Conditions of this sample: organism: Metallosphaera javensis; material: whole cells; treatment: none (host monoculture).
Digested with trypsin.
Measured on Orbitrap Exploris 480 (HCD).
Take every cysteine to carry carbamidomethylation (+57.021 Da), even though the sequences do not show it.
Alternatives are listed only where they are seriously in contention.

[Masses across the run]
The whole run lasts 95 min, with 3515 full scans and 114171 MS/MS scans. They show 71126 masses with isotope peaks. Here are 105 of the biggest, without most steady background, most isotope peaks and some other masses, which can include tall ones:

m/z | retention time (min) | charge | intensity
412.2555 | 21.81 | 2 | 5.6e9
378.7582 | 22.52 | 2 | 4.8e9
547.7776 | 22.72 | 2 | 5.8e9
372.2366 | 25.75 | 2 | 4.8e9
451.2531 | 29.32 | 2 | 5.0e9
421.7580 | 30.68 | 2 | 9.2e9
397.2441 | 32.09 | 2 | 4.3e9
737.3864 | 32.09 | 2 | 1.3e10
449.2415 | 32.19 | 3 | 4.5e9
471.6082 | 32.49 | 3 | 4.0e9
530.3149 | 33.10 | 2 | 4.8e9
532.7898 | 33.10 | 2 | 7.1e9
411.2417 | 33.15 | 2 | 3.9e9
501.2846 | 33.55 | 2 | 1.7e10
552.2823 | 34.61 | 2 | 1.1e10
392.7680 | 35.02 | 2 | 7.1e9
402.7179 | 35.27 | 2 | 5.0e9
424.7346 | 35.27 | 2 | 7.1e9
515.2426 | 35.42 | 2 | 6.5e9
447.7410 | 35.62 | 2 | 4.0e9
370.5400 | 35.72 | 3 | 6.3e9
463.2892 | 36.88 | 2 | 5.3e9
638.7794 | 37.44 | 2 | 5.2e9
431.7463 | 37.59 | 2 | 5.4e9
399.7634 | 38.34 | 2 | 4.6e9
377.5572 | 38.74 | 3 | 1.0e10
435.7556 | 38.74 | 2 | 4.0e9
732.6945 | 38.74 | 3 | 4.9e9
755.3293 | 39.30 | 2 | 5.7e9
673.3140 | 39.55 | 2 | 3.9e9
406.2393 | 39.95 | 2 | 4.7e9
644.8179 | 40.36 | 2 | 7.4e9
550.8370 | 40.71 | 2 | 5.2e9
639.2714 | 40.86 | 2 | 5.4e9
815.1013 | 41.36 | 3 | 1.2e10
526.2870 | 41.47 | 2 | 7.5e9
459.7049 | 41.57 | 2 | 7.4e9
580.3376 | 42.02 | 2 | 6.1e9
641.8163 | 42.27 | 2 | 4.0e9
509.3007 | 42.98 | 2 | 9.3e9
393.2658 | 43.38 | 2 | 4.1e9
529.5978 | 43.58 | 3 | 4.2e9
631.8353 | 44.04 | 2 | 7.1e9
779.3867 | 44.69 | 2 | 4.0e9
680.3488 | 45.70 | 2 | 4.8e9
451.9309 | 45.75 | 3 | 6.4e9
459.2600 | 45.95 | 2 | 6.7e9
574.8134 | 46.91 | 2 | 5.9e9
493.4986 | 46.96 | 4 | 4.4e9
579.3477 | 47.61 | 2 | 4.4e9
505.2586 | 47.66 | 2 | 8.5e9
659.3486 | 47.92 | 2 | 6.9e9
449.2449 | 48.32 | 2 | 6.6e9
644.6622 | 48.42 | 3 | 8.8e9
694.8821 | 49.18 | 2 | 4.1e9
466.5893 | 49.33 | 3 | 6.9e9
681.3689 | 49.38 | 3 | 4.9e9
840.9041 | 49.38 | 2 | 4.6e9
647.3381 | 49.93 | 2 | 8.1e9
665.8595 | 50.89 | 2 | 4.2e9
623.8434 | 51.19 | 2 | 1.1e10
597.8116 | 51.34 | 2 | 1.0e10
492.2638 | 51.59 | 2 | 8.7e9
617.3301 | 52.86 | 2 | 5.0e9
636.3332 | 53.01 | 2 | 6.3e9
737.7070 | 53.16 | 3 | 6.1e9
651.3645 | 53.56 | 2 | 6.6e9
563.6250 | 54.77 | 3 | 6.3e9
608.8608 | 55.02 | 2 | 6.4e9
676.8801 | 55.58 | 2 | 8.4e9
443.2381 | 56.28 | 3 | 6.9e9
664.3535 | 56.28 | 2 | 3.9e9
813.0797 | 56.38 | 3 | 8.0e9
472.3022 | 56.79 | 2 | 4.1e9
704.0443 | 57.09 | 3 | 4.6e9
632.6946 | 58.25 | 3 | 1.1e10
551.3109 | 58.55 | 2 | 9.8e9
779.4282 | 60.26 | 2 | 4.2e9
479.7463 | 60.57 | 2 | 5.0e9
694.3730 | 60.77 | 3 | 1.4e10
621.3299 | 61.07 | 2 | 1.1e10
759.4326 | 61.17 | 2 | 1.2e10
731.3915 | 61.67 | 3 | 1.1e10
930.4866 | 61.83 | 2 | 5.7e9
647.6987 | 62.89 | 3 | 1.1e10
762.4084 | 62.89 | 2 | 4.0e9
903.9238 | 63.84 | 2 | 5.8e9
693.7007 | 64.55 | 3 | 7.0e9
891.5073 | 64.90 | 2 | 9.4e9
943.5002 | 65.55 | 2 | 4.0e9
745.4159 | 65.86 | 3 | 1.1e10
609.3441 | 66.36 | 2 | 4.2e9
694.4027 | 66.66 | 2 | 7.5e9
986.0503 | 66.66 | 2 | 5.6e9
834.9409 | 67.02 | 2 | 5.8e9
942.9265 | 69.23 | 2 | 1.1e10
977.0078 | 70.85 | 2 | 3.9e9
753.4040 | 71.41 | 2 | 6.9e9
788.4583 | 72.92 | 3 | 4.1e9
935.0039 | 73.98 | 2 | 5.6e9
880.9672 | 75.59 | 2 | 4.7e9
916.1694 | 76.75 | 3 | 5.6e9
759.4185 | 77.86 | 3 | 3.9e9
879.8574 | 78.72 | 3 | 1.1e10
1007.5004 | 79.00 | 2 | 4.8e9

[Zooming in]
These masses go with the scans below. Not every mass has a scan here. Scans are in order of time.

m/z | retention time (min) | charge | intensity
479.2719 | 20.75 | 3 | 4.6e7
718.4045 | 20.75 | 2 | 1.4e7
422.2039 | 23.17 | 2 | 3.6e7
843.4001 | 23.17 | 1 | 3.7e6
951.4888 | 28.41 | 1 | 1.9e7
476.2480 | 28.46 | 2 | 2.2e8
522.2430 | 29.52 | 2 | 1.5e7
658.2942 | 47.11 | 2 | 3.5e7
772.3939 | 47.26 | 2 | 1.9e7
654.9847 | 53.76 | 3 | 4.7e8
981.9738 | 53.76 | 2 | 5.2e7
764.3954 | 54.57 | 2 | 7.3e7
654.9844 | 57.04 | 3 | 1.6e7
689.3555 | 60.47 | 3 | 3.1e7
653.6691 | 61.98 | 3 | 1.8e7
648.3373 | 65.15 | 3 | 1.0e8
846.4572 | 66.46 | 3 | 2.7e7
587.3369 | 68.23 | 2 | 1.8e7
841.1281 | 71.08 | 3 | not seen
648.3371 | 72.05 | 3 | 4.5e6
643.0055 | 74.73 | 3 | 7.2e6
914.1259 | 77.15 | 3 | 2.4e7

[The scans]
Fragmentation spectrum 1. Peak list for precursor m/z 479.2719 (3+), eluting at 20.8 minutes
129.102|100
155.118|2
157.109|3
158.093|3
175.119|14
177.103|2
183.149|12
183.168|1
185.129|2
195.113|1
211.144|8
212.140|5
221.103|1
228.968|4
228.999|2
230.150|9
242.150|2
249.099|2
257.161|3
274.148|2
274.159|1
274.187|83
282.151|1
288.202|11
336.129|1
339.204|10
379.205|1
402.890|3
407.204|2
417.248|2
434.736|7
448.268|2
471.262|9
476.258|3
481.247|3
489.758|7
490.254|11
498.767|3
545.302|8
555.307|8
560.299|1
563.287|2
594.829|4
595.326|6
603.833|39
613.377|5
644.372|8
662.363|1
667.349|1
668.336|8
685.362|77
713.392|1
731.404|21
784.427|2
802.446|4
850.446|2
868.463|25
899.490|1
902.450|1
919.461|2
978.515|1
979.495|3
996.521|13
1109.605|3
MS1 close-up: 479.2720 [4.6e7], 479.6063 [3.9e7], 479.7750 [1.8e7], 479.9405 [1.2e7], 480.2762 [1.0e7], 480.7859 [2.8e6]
Peak annotations: 603.833 (y10++), 868.463 (y7+), 731.404 (y6+), 175.119 (y1+), 996.521 (y8+), 490.254 (y8-NH3++), 288.202 (y2+), 339.204 (internal-PLQ), 230.150 (b2+), 644.372 (y5+), 545.302 (y4+), 555.307 (y9++), 489.758 (y8-H2O++), 434.736 (y7++), 595.326 (y10-NH3++), 212.140 (b2-H2O+), 594.829 (y10-H2O++), 979.495 (y8-NH3+), 498.767 (y8++), 157.109 (y1-H2O+), 476.258 (internal-PLQH), 158.093 (y1-NH3+), 402.890 (y10+++), 1109.605 (y9+), 850.446 (y7-H2O+), 417.248 (y3+), 662.363 (internal-PLQHSV), 713.392 (y6-H2O+), 379.205 (internal-LQH), 978.515 (y8-H2O+)
Top candidate: TKPLQHSVQELR
Match confidence: 99%

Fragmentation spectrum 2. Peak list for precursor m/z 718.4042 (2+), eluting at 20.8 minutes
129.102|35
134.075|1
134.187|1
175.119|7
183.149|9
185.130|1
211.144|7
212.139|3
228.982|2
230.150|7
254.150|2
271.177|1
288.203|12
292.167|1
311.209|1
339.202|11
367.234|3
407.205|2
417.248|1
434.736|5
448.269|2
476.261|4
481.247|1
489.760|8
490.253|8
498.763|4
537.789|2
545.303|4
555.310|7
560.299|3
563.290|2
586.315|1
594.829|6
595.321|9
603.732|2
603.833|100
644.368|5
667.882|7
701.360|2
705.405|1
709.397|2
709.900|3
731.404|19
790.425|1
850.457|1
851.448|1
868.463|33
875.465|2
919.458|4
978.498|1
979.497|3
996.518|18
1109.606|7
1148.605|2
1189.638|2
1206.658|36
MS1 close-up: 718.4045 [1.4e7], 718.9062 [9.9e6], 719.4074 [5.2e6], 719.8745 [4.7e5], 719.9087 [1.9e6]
Same neutral mass as scan 1, at another charge and at about the same time. The peaks in common include scan 1's y6+, y7+, y7++, y8+, y8++, y9+, y9++ and y10++.
Peak annotations: 603.833 (y10++), 1206.658 (y10+), 868.463 (y7+), 731.404 (y6+), 996.518 (y8+), 288.203 (y2+), 339.202 (internal-PLQ), 183.149 (internal-PL-CO), 595.321 (y10-NH3++), 490.253 (y8-NH3++), 489.760 (y8-H2O++), 211.144 (internal-PL), 1109.606 (y9+), 667.882 (y11++), 175.119 (y1+), 230.150 (b2+), 555.310 (y9++), 594.829 (y10-H2O++), 644.368 (y5+), 434.736 (y7++), 545.303 (y4+), 498.763 (y8++), 476.261 (internal-PLQH), 212.139 (b2-H2O+), 979.497 (y8-NH3+), 709.900 (parent-H2O++ isotope), 709.397 (parent-H2O++), 1189.638 (y10-NH3+), 1148.605 (b10+), 563.290 (internal-PLQHS), 417.248 (y3+), 850.457 (y7-H2O+), 271.177 (y2-NH3+), 705.405 (b6+)
Top candidate: TKPLQHSVQELR
Match confidence: 99%

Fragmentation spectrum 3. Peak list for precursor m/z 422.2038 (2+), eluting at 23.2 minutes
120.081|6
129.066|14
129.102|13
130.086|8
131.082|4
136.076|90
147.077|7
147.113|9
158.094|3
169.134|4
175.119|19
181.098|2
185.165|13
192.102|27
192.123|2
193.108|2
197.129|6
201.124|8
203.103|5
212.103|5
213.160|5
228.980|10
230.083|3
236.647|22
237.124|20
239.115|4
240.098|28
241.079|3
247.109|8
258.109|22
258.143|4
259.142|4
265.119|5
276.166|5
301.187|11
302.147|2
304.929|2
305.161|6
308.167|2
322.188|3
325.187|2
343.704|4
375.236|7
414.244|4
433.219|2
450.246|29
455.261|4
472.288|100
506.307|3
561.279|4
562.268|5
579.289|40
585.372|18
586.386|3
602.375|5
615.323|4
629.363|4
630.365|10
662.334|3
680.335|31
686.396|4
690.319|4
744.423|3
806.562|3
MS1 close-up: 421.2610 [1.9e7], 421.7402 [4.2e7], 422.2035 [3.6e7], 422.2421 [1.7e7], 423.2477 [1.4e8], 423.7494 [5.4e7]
Peak annotations: 136.076 (Y immonium), 579.289 (y5+), 680.335 (y6+), 450.246 (y4+), 240.098 (internal-EGA-H2O), 258.109 (internal-EGA), 237.124 (a2+), 175.119 (y1+), 247.109 (b2-H2O+), 120.081 (F immonium), 305.161 (y2-NH3+), 265.119 (b2+), 562.268 (y5-NH3+), 561.279 (y5-H2O+), 322.188 (y2+), 158.094 (y1-NH3+), 433.219 (y4-NH3+)
Top candidate: YTEGAFR
Match confidence: 98%

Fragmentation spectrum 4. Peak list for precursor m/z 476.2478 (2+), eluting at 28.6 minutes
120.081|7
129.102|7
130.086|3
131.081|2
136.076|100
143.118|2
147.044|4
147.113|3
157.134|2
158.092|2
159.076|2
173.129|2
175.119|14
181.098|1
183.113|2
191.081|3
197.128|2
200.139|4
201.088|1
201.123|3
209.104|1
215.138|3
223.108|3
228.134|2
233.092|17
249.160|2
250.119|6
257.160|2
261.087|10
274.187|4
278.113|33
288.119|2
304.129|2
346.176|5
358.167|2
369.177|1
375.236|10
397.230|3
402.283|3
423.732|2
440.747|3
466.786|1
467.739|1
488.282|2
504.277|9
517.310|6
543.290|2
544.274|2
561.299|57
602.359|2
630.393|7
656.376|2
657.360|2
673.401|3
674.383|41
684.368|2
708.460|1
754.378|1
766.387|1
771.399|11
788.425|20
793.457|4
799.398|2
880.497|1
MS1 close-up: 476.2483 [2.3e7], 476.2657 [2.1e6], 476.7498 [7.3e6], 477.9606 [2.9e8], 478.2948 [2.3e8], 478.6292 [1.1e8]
Peak annotations: 136.076 (Y immonium), 561.299 (y5+), 674.383 (y6+), 278.113 (b2+), 788.425 (y7+), 175.119 (y1+), 771.399 (y7-NH3+), 375.236 (y3+), 261.087 (b2-NH3+), 504.277 (y4+), 250.119 (a2+), 200.139 (internal-NI-CO), 274.187 (y2+), 201.123 (internal-TV), 257.160 (y2-NH3+), 158.092 (y1-NH3+), 656.376 (y6-H2O+), 657.360 (y6-NH3+), 288.119 (internal-GET), 544.274 (y5-NH3+), 173.129 (internal-TV-CO), 543.290 (y5-H2O+), 228.134 (internal-NI), 183.113 (internal-TV-H2O), 467.739 (parent-NH3++)
Top candidate: YNIGETVR
Match confidence: 99%

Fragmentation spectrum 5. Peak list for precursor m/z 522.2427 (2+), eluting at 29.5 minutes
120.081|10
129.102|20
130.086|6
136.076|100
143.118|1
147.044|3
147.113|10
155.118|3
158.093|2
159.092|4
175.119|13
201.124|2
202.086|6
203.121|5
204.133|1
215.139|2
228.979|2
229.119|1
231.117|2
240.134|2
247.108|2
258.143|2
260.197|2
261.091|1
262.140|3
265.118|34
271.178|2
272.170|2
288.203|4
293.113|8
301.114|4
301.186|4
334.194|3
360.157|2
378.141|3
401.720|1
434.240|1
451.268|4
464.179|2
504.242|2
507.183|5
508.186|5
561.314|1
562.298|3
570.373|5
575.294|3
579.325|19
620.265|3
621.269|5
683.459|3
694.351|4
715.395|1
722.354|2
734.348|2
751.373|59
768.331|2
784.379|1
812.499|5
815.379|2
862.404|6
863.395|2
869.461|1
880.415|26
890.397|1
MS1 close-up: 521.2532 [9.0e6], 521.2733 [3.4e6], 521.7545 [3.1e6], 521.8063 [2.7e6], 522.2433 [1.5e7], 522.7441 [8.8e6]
Peak annotations: 136.076 (Y immonium), 751.373 (y6+), 265.118 (a2+), 880.415 (y7+), 579.325 (y4+), 175.119 (y1+), 293.113 (b2+), 862.404 (y7-H2O+), 451.268 (y3+), 288.203 (y2+), 301.114 (internal-GDQ), 694.351 (y5+), 562.298 (y4-NH3+), 464.179 (internal-GDQY), 734.348 (y6-NH3+), 271.178 (y2-NH3+), 863.395 (y7-NH3+), 158.093 (y1-NH3+), 434.240 (y3-NH3+), 561.314 (y4-H2O+)
Top candidate: YEGDQYLR
Match confidence: 99%
Probable second peptide in the scan: VMEIGLKPR (2+), giving 231.117 (b2+), 272.170 (y2+), 360.157 (b3+), 570.373 (y5+), 683.459 (y6+), 812.499 (y7+)

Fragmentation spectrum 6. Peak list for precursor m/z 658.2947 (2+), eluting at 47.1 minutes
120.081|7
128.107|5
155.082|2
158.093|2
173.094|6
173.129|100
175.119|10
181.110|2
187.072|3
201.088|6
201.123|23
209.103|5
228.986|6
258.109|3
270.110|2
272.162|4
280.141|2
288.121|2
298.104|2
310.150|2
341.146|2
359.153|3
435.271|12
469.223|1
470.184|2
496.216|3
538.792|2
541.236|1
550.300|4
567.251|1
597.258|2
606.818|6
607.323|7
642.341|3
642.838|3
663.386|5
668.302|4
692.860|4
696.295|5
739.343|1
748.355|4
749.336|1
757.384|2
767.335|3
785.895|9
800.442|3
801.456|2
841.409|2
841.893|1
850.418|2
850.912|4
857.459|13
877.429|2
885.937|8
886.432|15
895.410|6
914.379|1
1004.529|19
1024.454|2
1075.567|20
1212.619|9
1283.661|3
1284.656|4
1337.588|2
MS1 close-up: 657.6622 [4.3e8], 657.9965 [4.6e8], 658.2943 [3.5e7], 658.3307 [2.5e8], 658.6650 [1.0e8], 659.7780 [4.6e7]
Peak annotations: 175.119 (y1+), 120.081 (F immonium), 895.410 (y7+), 748.355 (y6+), 1024.454 (y8+), 158.093 (y1-NH3+)
Top candidate: GSFEFSDEELR
Match confidence: 70%
Close rivals: other, probability 30%
Probable second peptide in the scan: SIAEGETAHAFGHLDFIR (3+), giving 201.123 (b2+), 272.162 (b3+), 435.271 (y3+), 550.300 (y4+), 663.386 (y5+), 800.442 (y6+), 857.459 (y7+), 1004.529 (y8+), 1075.567 (y9+), 1283.661 (y11+)

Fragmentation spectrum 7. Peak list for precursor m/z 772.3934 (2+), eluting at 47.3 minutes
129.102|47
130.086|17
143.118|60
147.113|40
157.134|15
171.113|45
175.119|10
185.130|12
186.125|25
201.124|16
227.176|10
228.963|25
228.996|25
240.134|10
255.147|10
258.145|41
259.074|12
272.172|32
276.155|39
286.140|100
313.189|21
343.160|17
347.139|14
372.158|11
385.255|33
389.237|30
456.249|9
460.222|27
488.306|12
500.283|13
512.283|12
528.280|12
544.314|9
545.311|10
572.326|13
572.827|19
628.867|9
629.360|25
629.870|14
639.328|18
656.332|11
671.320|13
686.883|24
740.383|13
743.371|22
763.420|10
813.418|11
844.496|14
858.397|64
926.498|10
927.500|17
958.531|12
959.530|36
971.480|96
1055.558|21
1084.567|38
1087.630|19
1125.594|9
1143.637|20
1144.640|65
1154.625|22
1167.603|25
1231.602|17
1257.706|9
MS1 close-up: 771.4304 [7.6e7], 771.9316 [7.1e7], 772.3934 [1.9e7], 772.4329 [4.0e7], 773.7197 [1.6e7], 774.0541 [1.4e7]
Peak annotations: 971.480 (y8+), 858.397 (y7+), 1084.567 (y9+), 385.255 (y3+), 272.172 (y2+), 460.222 (b4+), 1167.603 (y10-CH4SO+), 743.371 (y6+), 313.189 (b3+), 1231.602 (y10+), 343.160 (internal-LDN), 157.134 (a2+), 347.139 (internal-AQM(ox)), 500.283 (y4+), 185.130 (b2+), 255.147 (y2-NH3+), 175.119 (y1+)
Top candidate: LAQM(ox)ILDNEDLPR
Match confidence: 99%
Probable second peptide in the scan: GLDLGKDNLQVLEK (2+), giving 147.113 (y1+), 171.113 (b2+), 276.155 (y2+), 286.140 (b3+), 389.237 (y3+), 456.249 (b5+), 488.306 (y4+), 926.498 (b9+), 1143.637 (y10+)

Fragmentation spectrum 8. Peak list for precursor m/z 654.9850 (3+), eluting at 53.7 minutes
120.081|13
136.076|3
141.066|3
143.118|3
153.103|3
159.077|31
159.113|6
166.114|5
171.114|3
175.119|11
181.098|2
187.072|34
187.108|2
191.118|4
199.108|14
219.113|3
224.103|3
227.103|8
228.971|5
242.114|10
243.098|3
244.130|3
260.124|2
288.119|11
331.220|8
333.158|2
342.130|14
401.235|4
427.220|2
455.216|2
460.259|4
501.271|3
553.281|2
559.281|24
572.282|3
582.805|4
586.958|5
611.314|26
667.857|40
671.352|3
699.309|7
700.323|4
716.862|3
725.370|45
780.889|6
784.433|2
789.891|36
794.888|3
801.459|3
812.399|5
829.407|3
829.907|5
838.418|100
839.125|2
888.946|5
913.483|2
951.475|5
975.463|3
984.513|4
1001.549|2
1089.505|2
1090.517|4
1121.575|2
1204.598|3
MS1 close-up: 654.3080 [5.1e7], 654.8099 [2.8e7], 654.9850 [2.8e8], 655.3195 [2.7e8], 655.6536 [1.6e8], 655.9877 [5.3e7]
Peak annotations: 838.418 (y14++), 725.370 (y12++), 667.857 (y11++), 789.891 (y13++), 187.072 (b2+), 159.077 (a2+), 611.314 (y10++), 559.281 (y14+++), 342.130 (internal-PED), 199.108 (internal-TP), 175.119 (y1+), 288.119 (b3+), 227.103 (internal-PE), 331.220 (y2+), 780.889 (y13-H2O++), 829.907 (y14-NH3++), 166.114 (y2++), 888.946 (y15++), 582.805 (y9++), 460.259 (y3+), 401.235 (y6++), 984.513 (y8-NH3+), 1204.598 (y10-NH3+), 171.114 (internal-LG), 136.076 (Y immonium), 143.118 (internal-LG-CO), 829.407 (y14-H2O++), 801.459 (y6+), 572.282 (y4-NH3+), 671.352 (y5-NH3+), 716.862 (y12-NH3++), 501.271 (y8++), 784.433 (y6-NH3+), 913.483 (y7-NH3+), 260.124 (a3+), 455.216 (internal-PEDL), 181.098 (internal-TP-H2O)
Top candidate: DATPEDLGYAELVEERR
Match confidence: 99%
Probable second peptide in the scan: FANYLYEMTR (2+), giving 219.113 (b2+), 333.158 (b3+), 812.399 (y6+), 975.463 (y7+), 1089.505 (y8+)

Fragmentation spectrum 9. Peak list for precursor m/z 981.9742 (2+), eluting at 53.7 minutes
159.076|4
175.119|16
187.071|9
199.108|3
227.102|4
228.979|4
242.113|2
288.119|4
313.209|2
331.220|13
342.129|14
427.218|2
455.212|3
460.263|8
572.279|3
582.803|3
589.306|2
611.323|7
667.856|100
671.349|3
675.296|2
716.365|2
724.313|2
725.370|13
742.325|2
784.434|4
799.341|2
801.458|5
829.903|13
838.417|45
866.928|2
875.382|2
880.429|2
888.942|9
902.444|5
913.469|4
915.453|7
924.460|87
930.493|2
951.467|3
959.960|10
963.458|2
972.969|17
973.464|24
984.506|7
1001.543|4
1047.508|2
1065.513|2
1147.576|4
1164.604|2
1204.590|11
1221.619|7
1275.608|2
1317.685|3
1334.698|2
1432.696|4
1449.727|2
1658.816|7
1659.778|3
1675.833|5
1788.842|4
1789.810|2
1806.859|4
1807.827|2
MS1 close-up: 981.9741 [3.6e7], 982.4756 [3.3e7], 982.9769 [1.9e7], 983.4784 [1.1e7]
The same neutral mass as scan 8, in a different charge state and at about the same time. Recurring here: that scan's y2+, y3+, y6+, y9++, y11++, y12++, y14++ and y15++.
Peak annotations: 667.856 (y11++), 924.460 (y16++), 838.417 (y14++), 973.464 (parent-NH3++), 972.969 (parent-H2O++), 175.119 (y1+), 342.129 (internal-PED), 725.370 (y12++), 829.903 (y14-NH3++), 331.220 (y2+), 1204.590 (y10-NH3+), 888.942 (y15++), 187.071 (b2+), 460.263 (y3+), 1221.619 (y10+), 984.506 (y8-NH3+), 915.453 (y16-H2O++), 1658.816 (y14-NH3+), 801.458 (y6+), 1675.833 (y14+), 288.119 (b3+), 1432.696 (y12-NH3+), 784.434 (y6-NH3+), 227.102 (internal-PE), 159.076 (a2+), 1147.576 (y9-NH3+), 1788.842 (b16+), 1001.543 (y8+), 913.469 (y7-NH3+), 455.212 (internal-PEDL), 671.349 (y5-NH3+), 1317.685 (y11-NH3+), 582.803 (y9++), 572.279 (y4-NH3+), 199.108 (internal-TP), 589.306 (y4+), 1334.698 (y11+), 930.493 (y7+), 1449.727 (y12+), 880.429 (y15-NH3++), 1164.604 (y9+), 313.209 (y2-H2O+), 742.325 (b7+), 675.296 (internal-PEDLGY), 724.313 (b7-H2O+), 716.365 (y12-H2O++), 799.341 (b8+)
Top candidate: DATPEDLGYAELVEERR
Match confidence: 99%

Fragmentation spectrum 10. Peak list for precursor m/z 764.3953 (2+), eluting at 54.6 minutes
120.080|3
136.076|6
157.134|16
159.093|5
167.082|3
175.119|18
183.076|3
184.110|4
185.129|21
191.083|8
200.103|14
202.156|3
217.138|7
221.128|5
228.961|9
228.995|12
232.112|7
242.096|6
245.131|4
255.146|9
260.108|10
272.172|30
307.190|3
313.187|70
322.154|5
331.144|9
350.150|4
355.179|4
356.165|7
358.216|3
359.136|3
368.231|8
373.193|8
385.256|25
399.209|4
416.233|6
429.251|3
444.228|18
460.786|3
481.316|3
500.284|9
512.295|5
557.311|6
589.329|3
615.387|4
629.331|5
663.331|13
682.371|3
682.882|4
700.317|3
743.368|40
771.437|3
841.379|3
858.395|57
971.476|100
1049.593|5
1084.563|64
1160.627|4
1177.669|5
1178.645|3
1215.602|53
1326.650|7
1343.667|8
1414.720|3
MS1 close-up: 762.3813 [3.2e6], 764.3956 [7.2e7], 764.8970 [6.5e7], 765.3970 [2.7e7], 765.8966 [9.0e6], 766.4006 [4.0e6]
Relative to scan 7, the neutral mass is about 16.00 Da lighter. The peaks in common include scan 7's y1+, y2+, y3+, y4+, y6+, y7+, y8+ and y9+. Moved by the same mass: scan 7's b4+ to 444.228, y10+ to 1215.602.
Peak annotations: 971.476 (y8+), 313.187 (b3+), 1084.563 (y9+), 858.395 (y7+), 1215.602 (y10+), 743.368 (y6+), 272.172 (y2+), 385.256 (y3+), 185.129 (b2+), 444.228 (b4+), 175.119 (y1+), 157.134 (a2+), 200.103 (internal-AQ), 663.331 (y11-H2O++), 260.108 (internal-QM), 331.144 (internal-AQM), 500.284 (y4+), 255.146 (y2-NH3+), 373.193 (internal-QMI), 1343.667 (y11+), 368.231 (y3-NH3+), 217.138 (internal-MI-CO), 1326.650 (y11-NH3+), 232.112 (internal-QM-CO), 416.233 (a4+), 557.311 (b5+), 629.331 (y5+), 245.131 (internal-MI), 358.216 (internal-MIL)
Top candidate: LAQMILDNEDLPR
Match confidence: 99%

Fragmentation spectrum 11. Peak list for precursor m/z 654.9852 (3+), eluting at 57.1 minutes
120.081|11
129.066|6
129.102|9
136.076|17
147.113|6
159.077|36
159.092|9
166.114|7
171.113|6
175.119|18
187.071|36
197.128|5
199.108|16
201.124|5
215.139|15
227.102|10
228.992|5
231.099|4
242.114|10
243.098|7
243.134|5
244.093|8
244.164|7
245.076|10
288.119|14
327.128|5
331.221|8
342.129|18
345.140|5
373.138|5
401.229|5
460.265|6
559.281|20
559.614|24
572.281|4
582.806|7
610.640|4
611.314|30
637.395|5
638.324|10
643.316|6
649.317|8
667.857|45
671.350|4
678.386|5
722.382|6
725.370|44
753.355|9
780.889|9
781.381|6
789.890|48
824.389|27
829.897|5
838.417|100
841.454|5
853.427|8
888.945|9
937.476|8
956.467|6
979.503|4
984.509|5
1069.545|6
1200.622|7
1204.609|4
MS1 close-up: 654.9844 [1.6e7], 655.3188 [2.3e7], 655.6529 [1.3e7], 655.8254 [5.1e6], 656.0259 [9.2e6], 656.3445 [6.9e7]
Same neutral mass as scan 9, at another charge, but 3 min later. Shared peaks include scan 9's y1+, y2+, y3+, y9++, y11++, y12++, y14++ and y15++.
Peak annotations: 838.417 (y14++), 789.890 (y13++), 667.857 (y11++), 725.370 (y12++), 187.071 (b2+), 159.077 (a2+), 611.314 (y10++), 559.614 (y14+++ isotope), 559.281 (y14+++), 175.119 (y1+), 342.129 (internal-PED), 136.076 (Y immonium), 199.108 (internal-TP), 215.139 (internal-EL-CO), 288.119 (b3+), 227.102 (internal-PE), 245.076 (internal-ED), 780.889 (y13-H2O++), 888.945 (y15++), 331.221 (y2+), 582.806 (y9++), 166.114 (y2++), 171.113 (internal-LG), 781.381 (y13-NH3++), 460.265 (y3+), 243.134 (internal-EL), 984.509 (y8-NH3+), 829.897 (y14-NH3++), 401.229 (y6++), 572.281 (y4-NH3+), 671.350 (y5-NH3+)
Top candidate: DATPEDLGYAELVEERR
Match confidence: 99%

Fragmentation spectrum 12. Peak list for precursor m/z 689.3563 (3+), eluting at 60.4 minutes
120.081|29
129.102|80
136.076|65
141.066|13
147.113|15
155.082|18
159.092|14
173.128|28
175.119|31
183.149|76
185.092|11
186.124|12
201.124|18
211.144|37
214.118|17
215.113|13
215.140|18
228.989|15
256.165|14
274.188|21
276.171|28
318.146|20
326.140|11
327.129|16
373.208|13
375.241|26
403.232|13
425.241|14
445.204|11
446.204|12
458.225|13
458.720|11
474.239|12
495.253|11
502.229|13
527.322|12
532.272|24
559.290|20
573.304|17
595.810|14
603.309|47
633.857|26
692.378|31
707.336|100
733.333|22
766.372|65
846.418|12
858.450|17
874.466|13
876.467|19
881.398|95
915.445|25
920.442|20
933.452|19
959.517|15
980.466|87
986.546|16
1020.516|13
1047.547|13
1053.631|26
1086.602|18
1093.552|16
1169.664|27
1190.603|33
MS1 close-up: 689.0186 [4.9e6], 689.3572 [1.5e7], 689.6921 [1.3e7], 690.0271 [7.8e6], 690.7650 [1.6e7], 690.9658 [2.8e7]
Peak annotations: 707.336 (y6+), 129.102 (y1-H2O+), 120.081 (F immonium), 915.445 (b8-H2O+), 733.333 (b6+), 920.442 (y8+), 933.452 (b8+), 573.304 (b10++), 147.113 (y1+), 458.225 (b8-H2O++), 846.418 (b7+), 495.253 (y4+), 458.720 (b8-NH3++)
Top candidate: KCPFEAISIVNVPDNFSK isolated at M+1
Match confidence: 85%
Close rivals: other, probability 15%

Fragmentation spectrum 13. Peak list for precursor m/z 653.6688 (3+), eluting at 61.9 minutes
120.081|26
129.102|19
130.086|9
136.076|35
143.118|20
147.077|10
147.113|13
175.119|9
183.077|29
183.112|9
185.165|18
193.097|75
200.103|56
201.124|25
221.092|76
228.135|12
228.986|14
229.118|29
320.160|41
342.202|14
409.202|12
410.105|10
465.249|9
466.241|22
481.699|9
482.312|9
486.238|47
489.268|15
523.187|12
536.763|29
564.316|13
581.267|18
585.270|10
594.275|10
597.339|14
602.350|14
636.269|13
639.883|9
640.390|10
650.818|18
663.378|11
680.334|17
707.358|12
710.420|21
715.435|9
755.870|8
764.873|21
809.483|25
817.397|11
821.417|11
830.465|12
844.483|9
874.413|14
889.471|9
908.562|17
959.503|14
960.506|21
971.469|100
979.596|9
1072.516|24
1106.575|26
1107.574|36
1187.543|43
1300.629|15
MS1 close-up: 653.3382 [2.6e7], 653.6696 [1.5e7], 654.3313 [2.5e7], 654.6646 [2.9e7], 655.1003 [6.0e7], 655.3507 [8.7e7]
Peak annotations: 809.483 (y7+), 710.420 (y6+), 129.102 (y1-H2O+), 908.562 (y8+), 597.339 (y5+), 147.113 (y1+), 636.269 (b5+), 523.187 (b4+), 410.105 (b3+), 482.312 (y4+), 130.086 (y1-NH3+), 979.596 (y9+)
Top candidate: M(ox)DM(ox)LIDQTAVVIDHVVK
Match confidence: 90%
Probable second peptide in the scan: GYVINLIDTPGHVDFSGR (3+), giving 175.119 (y1+), 221.092 (b2+), 320.160 (b3+), 466.241 (y4+), 581.267 (y5+), 680.334 (y6+), 817.397 (y7+), 874.413 (y8+), 971.469 (y9+), 1072.516 (y10+), 1187.543 (y11+), 1300.629 (y12+)

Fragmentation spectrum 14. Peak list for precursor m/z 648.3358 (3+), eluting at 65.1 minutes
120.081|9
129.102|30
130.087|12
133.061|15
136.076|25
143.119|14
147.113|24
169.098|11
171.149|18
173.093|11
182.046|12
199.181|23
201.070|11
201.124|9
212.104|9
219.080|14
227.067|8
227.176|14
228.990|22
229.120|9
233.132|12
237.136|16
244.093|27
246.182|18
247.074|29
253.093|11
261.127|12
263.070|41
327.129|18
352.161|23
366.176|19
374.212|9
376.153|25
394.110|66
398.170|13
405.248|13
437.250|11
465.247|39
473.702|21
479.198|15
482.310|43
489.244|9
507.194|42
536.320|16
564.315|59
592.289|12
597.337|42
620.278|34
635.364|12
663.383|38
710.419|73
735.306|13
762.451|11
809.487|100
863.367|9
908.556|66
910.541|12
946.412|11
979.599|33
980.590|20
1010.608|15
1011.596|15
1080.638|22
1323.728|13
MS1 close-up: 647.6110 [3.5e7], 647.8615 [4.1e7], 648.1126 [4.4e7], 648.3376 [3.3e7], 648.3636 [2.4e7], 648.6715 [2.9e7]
Compared with scan 13, this peptide measures about 16.00 Da lighter. The peaks in common include scan 13's y1+, y4+, y5+, y6+, y7+, y8+ and y9+. Moved by the same mass: that scan's b3+ to 394.110, b4+ to 507.194, b5+ to 620.278.
Peak annotations: 809.487 (y7+), 710.419 (y6+), 394.110 (b3+), 908.556 (y8+), 482.310 (y4+), 597.337 (y5+), 507.194 (b4+), 263.070 (b2+), 465.247 (internal-VIDH), 620.278 (b5+), 979.599 (y9+), 129.102 (y1-H2O+), 247.074 (internal-DM), 244.093 (internal-DQ), 147.113 (y1+), 199.181 (internal-LI-CO), 352.161 (internal-DHV), 1080.638 (y10+), 366.176 (internal-IDH), 246.182 (y2+), 237.136 (internal-HV), 479.198 (a4+), 219.080 (internal-DM-CO), 227.176 (internal-LI), 735.306 (b6+), 1323.728 (y12+), 405.248 (y7++), 130.087 (y1-NH3+), 173.093 (internal-TA), 253.093 (internal-DH), 863.367 (b7+), 201.124 (internal-ID-CO), 229.120 (internal-ID)
Top candidate: M(ox)DMLIDQTAVVIDHVVK
Match confidence: 90%
Close rivals: MDM(ox)LIDQTAVVIDHVVK, probability 5%

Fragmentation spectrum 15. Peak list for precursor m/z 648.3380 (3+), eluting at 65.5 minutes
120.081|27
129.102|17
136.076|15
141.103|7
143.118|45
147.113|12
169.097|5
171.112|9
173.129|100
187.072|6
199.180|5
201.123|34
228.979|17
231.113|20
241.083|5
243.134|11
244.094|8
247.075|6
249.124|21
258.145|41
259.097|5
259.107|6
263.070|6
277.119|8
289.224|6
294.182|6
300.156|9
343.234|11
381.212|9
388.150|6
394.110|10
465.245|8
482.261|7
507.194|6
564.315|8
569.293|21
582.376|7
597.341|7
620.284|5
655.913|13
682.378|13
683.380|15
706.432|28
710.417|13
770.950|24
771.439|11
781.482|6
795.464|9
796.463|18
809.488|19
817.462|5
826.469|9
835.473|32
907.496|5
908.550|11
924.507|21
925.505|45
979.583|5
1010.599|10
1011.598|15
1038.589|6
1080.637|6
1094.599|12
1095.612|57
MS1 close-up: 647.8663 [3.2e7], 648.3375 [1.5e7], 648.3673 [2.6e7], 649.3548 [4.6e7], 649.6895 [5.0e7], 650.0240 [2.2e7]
Same precursor as scan 14 and at about the same time. A modification may sit on another residue here, which would move the fragments between the two sites. The peaks in common include scan 14's b5+, y1+, y5+, y6+, y7+, y8+, y9+ and y10+.
Peak annotations: 173.129 (y3++), 809.488 (y7+), 129.102 (y1-H2O+), 710.417 (y6+), 147.113 (y1+), 908.550 (y8+), 394.110 (b3+), 465.245 (internal-VIDH), 597.341 (y5+), 507.194 (b4+), 247.075 (b2+), 1080.637 (y10+), 620.284 (b5+), 979.583 (y9+)
Top candidate: MDM(ox)LIDQTAVVIDHVVK
Match confidence: 65%
Close rivals: M(ox)DMLIDQTAVVIDHVVK, probability 30%

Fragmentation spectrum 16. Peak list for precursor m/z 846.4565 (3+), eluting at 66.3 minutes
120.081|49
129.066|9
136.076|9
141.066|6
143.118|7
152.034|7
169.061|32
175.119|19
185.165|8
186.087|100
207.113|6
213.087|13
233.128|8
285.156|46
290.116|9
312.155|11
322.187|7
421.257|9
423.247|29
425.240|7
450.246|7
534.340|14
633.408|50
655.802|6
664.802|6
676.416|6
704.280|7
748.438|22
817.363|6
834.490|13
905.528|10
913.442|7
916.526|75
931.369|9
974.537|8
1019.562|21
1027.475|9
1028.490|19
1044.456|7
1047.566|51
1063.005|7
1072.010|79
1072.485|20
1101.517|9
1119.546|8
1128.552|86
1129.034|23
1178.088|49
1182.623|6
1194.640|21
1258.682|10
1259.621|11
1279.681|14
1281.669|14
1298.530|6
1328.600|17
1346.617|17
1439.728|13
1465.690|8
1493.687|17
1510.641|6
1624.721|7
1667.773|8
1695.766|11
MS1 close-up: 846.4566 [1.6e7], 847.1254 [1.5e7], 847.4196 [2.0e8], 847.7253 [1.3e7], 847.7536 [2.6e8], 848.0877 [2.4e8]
Peak annotations: 120.081 (F immonium), 1019.562 (y10+), 175.119 (y1+), 1279.681 (y12+), 834.490 (y8+), 905.528 (y9+), 1258.682 (b12+), 136.076 (Y immonium), 974.537 (b9+), 450.246 (y4+), 1182.623 (y11+), 676.416 (y6+)
Top candidate: VK(me)QGM(ox)VSTLIGNPYNASALLGFAR
Match confidence: 35%
Close rivals: other, probability 65%

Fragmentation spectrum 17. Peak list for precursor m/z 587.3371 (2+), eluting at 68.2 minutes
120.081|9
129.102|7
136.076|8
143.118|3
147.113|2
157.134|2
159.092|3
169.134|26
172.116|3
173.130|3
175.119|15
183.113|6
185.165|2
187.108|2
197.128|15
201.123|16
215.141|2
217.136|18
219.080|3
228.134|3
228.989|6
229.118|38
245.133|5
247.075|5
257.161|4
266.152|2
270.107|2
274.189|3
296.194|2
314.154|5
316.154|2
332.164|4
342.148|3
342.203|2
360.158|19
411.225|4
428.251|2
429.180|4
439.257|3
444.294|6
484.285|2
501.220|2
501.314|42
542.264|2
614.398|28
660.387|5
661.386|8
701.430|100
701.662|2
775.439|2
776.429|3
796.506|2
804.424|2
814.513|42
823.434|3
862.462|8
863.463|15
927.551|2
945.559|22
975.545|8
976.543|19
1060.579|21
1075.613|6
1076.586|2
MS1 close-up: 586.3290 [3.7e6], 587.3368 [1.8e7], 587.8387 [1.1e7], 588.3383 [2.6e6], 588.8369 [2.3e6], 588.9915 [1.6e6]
Peak annotations: 701.430 (y7+), 501.314 (y5+), 814.513 (y8+), 229.118 (b2+), 614.398 (y6+), 945.559 (y9+), 1060.579 (y10+), 360.158 (b3+), 217.136 (internal-ML-CO), 201.123 (a2+), 175.119 (y1+), 444.294 (y4+), 247.075 (internal-DM), 245.133 (internal-ML), 332.164 (a3+), 257.161 (y2-NH3+), 228.134 (internal-LGG), 342.148 (b3-H2O+), 219.080 (internal-DM-CO), 274.189 (y2+), 484.285 (y5-NH3+), 796.506 (y8-H2O+), 542.264 (b5-H2O+), 927.551 (y9-H2O+)
Top candidate: LDMLSLGGIVR
Match confidence: 99%

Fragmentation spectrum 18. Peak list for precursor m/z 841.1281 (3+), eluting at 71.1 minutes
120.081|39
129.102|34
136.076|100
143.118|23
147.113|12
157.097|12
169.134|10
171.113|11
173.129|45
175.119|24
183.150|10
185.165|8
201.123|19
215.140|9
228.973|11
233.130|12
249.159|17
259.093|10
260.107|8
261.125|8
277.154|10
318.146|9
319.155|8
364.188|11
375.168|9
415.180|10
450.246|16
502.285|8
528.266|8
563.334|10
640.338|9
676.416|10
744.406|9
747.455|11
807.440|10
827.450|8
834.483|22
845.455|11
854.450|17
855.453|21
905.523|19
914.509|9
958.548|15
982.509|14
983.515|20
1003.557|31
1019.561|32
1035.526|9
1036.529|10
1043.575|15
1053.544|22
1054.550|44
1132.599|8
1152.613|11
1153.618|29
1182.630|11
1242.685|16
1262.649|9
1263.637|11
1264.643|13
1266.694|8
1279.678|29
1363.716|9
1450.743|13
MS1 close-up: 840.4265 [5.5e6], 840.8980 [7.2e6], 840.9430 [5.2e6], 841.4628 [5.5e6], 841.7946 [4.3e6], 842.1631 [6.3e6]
Peak annotations: 136.076 (Y immonium), 120.081 (F immonium), 1019.561 (y10+), 1279.678 (y12+), 175.119 (y1+), 143.118 (internal-IG-CO), 834.483 (y8+), 905.523 (y9+), 450.246 (y4+), 1242.685 (b12+), 958.548 (b9+), 1450.743 (y14+), 233.130 (internal-PY-CO), 364.188 (b7-NH3++), 747.455 (y7+), 171.113 (internal-IG), 845.455 (b8+), 1182.630 (y11+), 563.334 (y5+), 676.416 (y6+), 744.406 (b7+), 1262.649 (y12-NH3+), 318.146 (internal-MVS), 215.140 (internal-TL), 640.338 (y12++), 375.168 (internal-NPY), 827.450 (b8-H2O+), 261.125 (internal-PY)
Top candidate: VK(me)QGMVSTLIGNPYNASALLGFAR
Match confidence: 80%
Close rivals: other, probability 20%

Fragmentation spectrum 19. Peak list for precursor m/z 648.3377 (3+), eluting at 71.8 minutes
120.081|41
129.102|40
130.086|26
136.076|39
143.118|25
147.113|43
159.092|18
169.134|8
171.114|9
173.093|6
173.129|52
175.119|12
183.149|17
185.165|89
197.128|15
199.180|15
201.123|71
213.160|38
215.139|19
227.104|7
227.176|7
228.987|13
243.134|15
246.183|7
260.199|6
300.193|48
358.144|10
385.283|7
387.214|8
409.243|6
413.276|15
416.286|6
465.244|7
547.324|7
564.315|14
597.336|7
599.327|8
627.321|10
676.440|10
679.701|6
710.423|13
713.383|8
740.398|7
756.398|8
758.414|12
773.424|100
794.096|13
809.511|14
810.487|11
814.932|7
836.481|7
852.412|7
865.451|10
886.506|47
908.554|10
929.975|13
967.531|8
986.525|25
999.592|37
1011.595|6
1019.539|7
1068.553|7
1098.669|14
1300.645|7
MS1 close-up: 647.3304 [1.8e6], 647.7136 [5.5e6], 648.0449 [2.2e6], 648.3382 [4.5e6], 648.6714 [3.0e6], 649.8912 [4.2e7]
Same precursor as scan 14, but 7 min later. A modification may sit on another residue here, which would move the fragments between the two sites. The peaks in common include scan 14's y1+, y2+, y5+, y6+ and y8+.
Peak annotations: 173.129 (y3++), 147.113 (y1+), 129.102 (y1-H2O+), 130.086 (y1-NH3+), 710.423 (y6+), 908.554 (y8+), 246.183 (y2+), 597.336 (y5+)
Top candidate: MDM(ox)LIDQTAVVIDHVVK
Match confidence: 75%
Close rivals: M(ox)DMLIDQTAVVIDHVVK, probability 10%

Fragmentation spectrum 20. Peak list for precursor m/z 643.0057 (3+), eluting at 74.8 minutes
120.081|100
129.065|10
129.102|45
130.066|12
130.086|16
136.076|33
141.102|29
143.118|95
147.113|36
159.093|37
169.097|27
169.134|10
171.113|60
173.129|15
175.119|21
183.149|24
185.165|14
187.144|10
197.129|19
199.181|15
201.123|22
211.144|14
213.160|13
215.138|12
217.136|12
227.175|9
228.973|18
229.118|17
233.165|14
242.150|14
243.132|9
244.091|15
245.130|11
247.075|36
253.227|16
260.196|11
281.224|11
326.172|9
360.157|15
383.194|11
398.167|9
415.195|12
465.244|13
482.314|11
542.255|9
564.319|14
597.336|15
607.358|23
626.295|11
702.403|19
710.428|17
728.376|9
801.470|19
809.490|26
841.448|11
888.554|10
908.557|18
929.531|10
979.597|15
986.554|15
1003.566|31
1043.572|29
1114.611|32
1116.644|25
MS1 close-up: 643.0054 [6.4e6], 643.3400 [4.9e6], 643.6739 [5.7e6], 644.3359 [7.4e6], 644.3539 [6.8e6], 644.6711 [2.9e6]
Against scan 14, this peptide measures about 15.99 Da lighter. The peaks in common include scan 14's y1+, y4+, y5+, y6+, y7+, y8+ and y9+. Moved by the same mass: that scan's b2+ to 247.075.
Peak annotations: 129.102 (y1-H2O+), 147.113 (y1+), 247.075 (b2+), 809.490 (y7+), 908.557 (y8+), 710.428 (y6+), 130.086 (y1-NH3+), 979.597 (y9+), 173.129 (y3++), 597.336 (y5+), 482.314 (y4+)
Top candidate: MDMLIDQTAVVIDHVVK
Match confidence: 99%

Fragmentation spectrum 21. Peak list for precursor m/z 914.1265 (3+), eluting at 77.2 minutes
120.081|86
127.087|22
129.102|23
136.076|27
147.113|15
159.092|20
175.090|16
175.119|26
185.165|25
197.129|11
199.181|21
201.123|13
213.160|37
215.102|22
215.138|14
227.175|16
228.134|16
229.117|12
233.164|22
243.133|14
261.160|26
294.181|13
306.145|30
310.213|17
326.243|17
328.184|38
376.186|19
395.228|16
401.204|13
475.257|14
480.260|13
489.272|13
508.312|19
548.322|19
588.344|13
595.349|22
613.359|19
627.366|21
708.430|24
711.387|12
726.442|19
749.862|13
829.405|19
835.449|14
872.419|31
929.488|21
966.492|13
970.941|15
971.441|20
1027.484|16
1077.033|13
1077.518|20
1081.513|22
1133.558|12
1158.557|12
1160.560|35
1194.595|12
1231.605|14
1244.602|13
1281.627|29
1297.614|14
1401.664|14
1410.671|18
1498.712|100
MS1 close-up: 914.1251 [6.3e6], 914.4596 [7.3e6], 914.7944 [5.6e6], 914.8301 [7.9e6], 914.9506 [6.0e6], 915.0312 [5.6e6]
Peak annotations: 1498.712 (y12+), 120.081 (F immonium), 328.184 (b3+), 136.076 (Y immonium), 175.119 (y1+), 215.102 (b2+), 929.488 (y7+), 971.441 (y16++ isotope), 159.092 (W immonium), 548.322 (y4+), 376.186 (internal-DLF), 326.243 (internal-LVL), 1027.484 (y17++), 970.941 (y16++), 475.257 (b4+), 1401.664 (y11+), 1077.033 (y18++), 489.272 (internal-DLFL), 749.862 (y12++), 588.344 (b5+), 1158.557 (y9+), 711.387 (y5+), 1133.558 (y19++)
Top candidate: VDLFLVLSMSHPGWNDAFYPYLR
Match confidence: 99%

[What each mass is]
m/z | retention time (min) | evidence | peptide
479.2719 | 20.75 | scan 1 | TKPLQHSVQELR
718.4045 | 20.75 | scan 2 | TKPLQHSVQELR
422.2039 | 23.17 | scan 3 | YTEGAFR
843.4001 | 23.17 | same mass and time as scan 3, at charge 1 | YTEGAFR
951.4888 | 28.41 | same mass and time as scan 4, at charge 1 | YNIGETVR
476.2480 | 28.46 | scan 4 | YNIGETVR
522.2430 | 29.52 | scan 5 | YEGDQYLR
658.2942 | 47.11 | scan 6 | GSFEFSDEELR (uncertain)
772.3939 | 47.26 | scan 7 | LAQM(ox)ILDNEDLPR
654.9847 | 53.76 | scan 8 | DATPEDLGYAELVEERR
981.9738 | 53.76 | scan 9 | DATPEDLGYAELVEERR
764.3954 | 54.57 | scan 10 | LAQMILDNEDLPR
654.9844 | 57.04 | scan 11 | DATPEDLGYAELVEERR
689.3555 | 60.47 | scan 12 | KCPFEAISIVNVPDNFSK isolated at M+1
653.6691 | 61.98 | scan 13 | M(ox)DM(ox)LIDQTAVVIDHVVK
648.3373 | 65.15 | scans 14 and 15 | M(ox)DMLIDQTAVVIDHVVK (site uncertain)
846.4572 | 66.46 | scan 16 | VK(me)QGM(ox)VSTLIGNPYNASALLGFAR (only a guess)
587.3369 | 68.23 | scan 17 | LDMLSLGGIVR
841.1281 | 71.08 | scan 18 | VK(me)QGMVSTLIGNPYNASALLGFAR (uncertain)
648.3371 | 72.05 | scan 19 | MDM(ox)LIDQTAVVIDHVVK (site uncertain)
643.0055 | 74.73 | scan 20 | MDMLIDQTAVVIDHVVK
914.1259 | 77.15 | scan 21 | VDLFLVLSMSHPGWNDAFYPYLR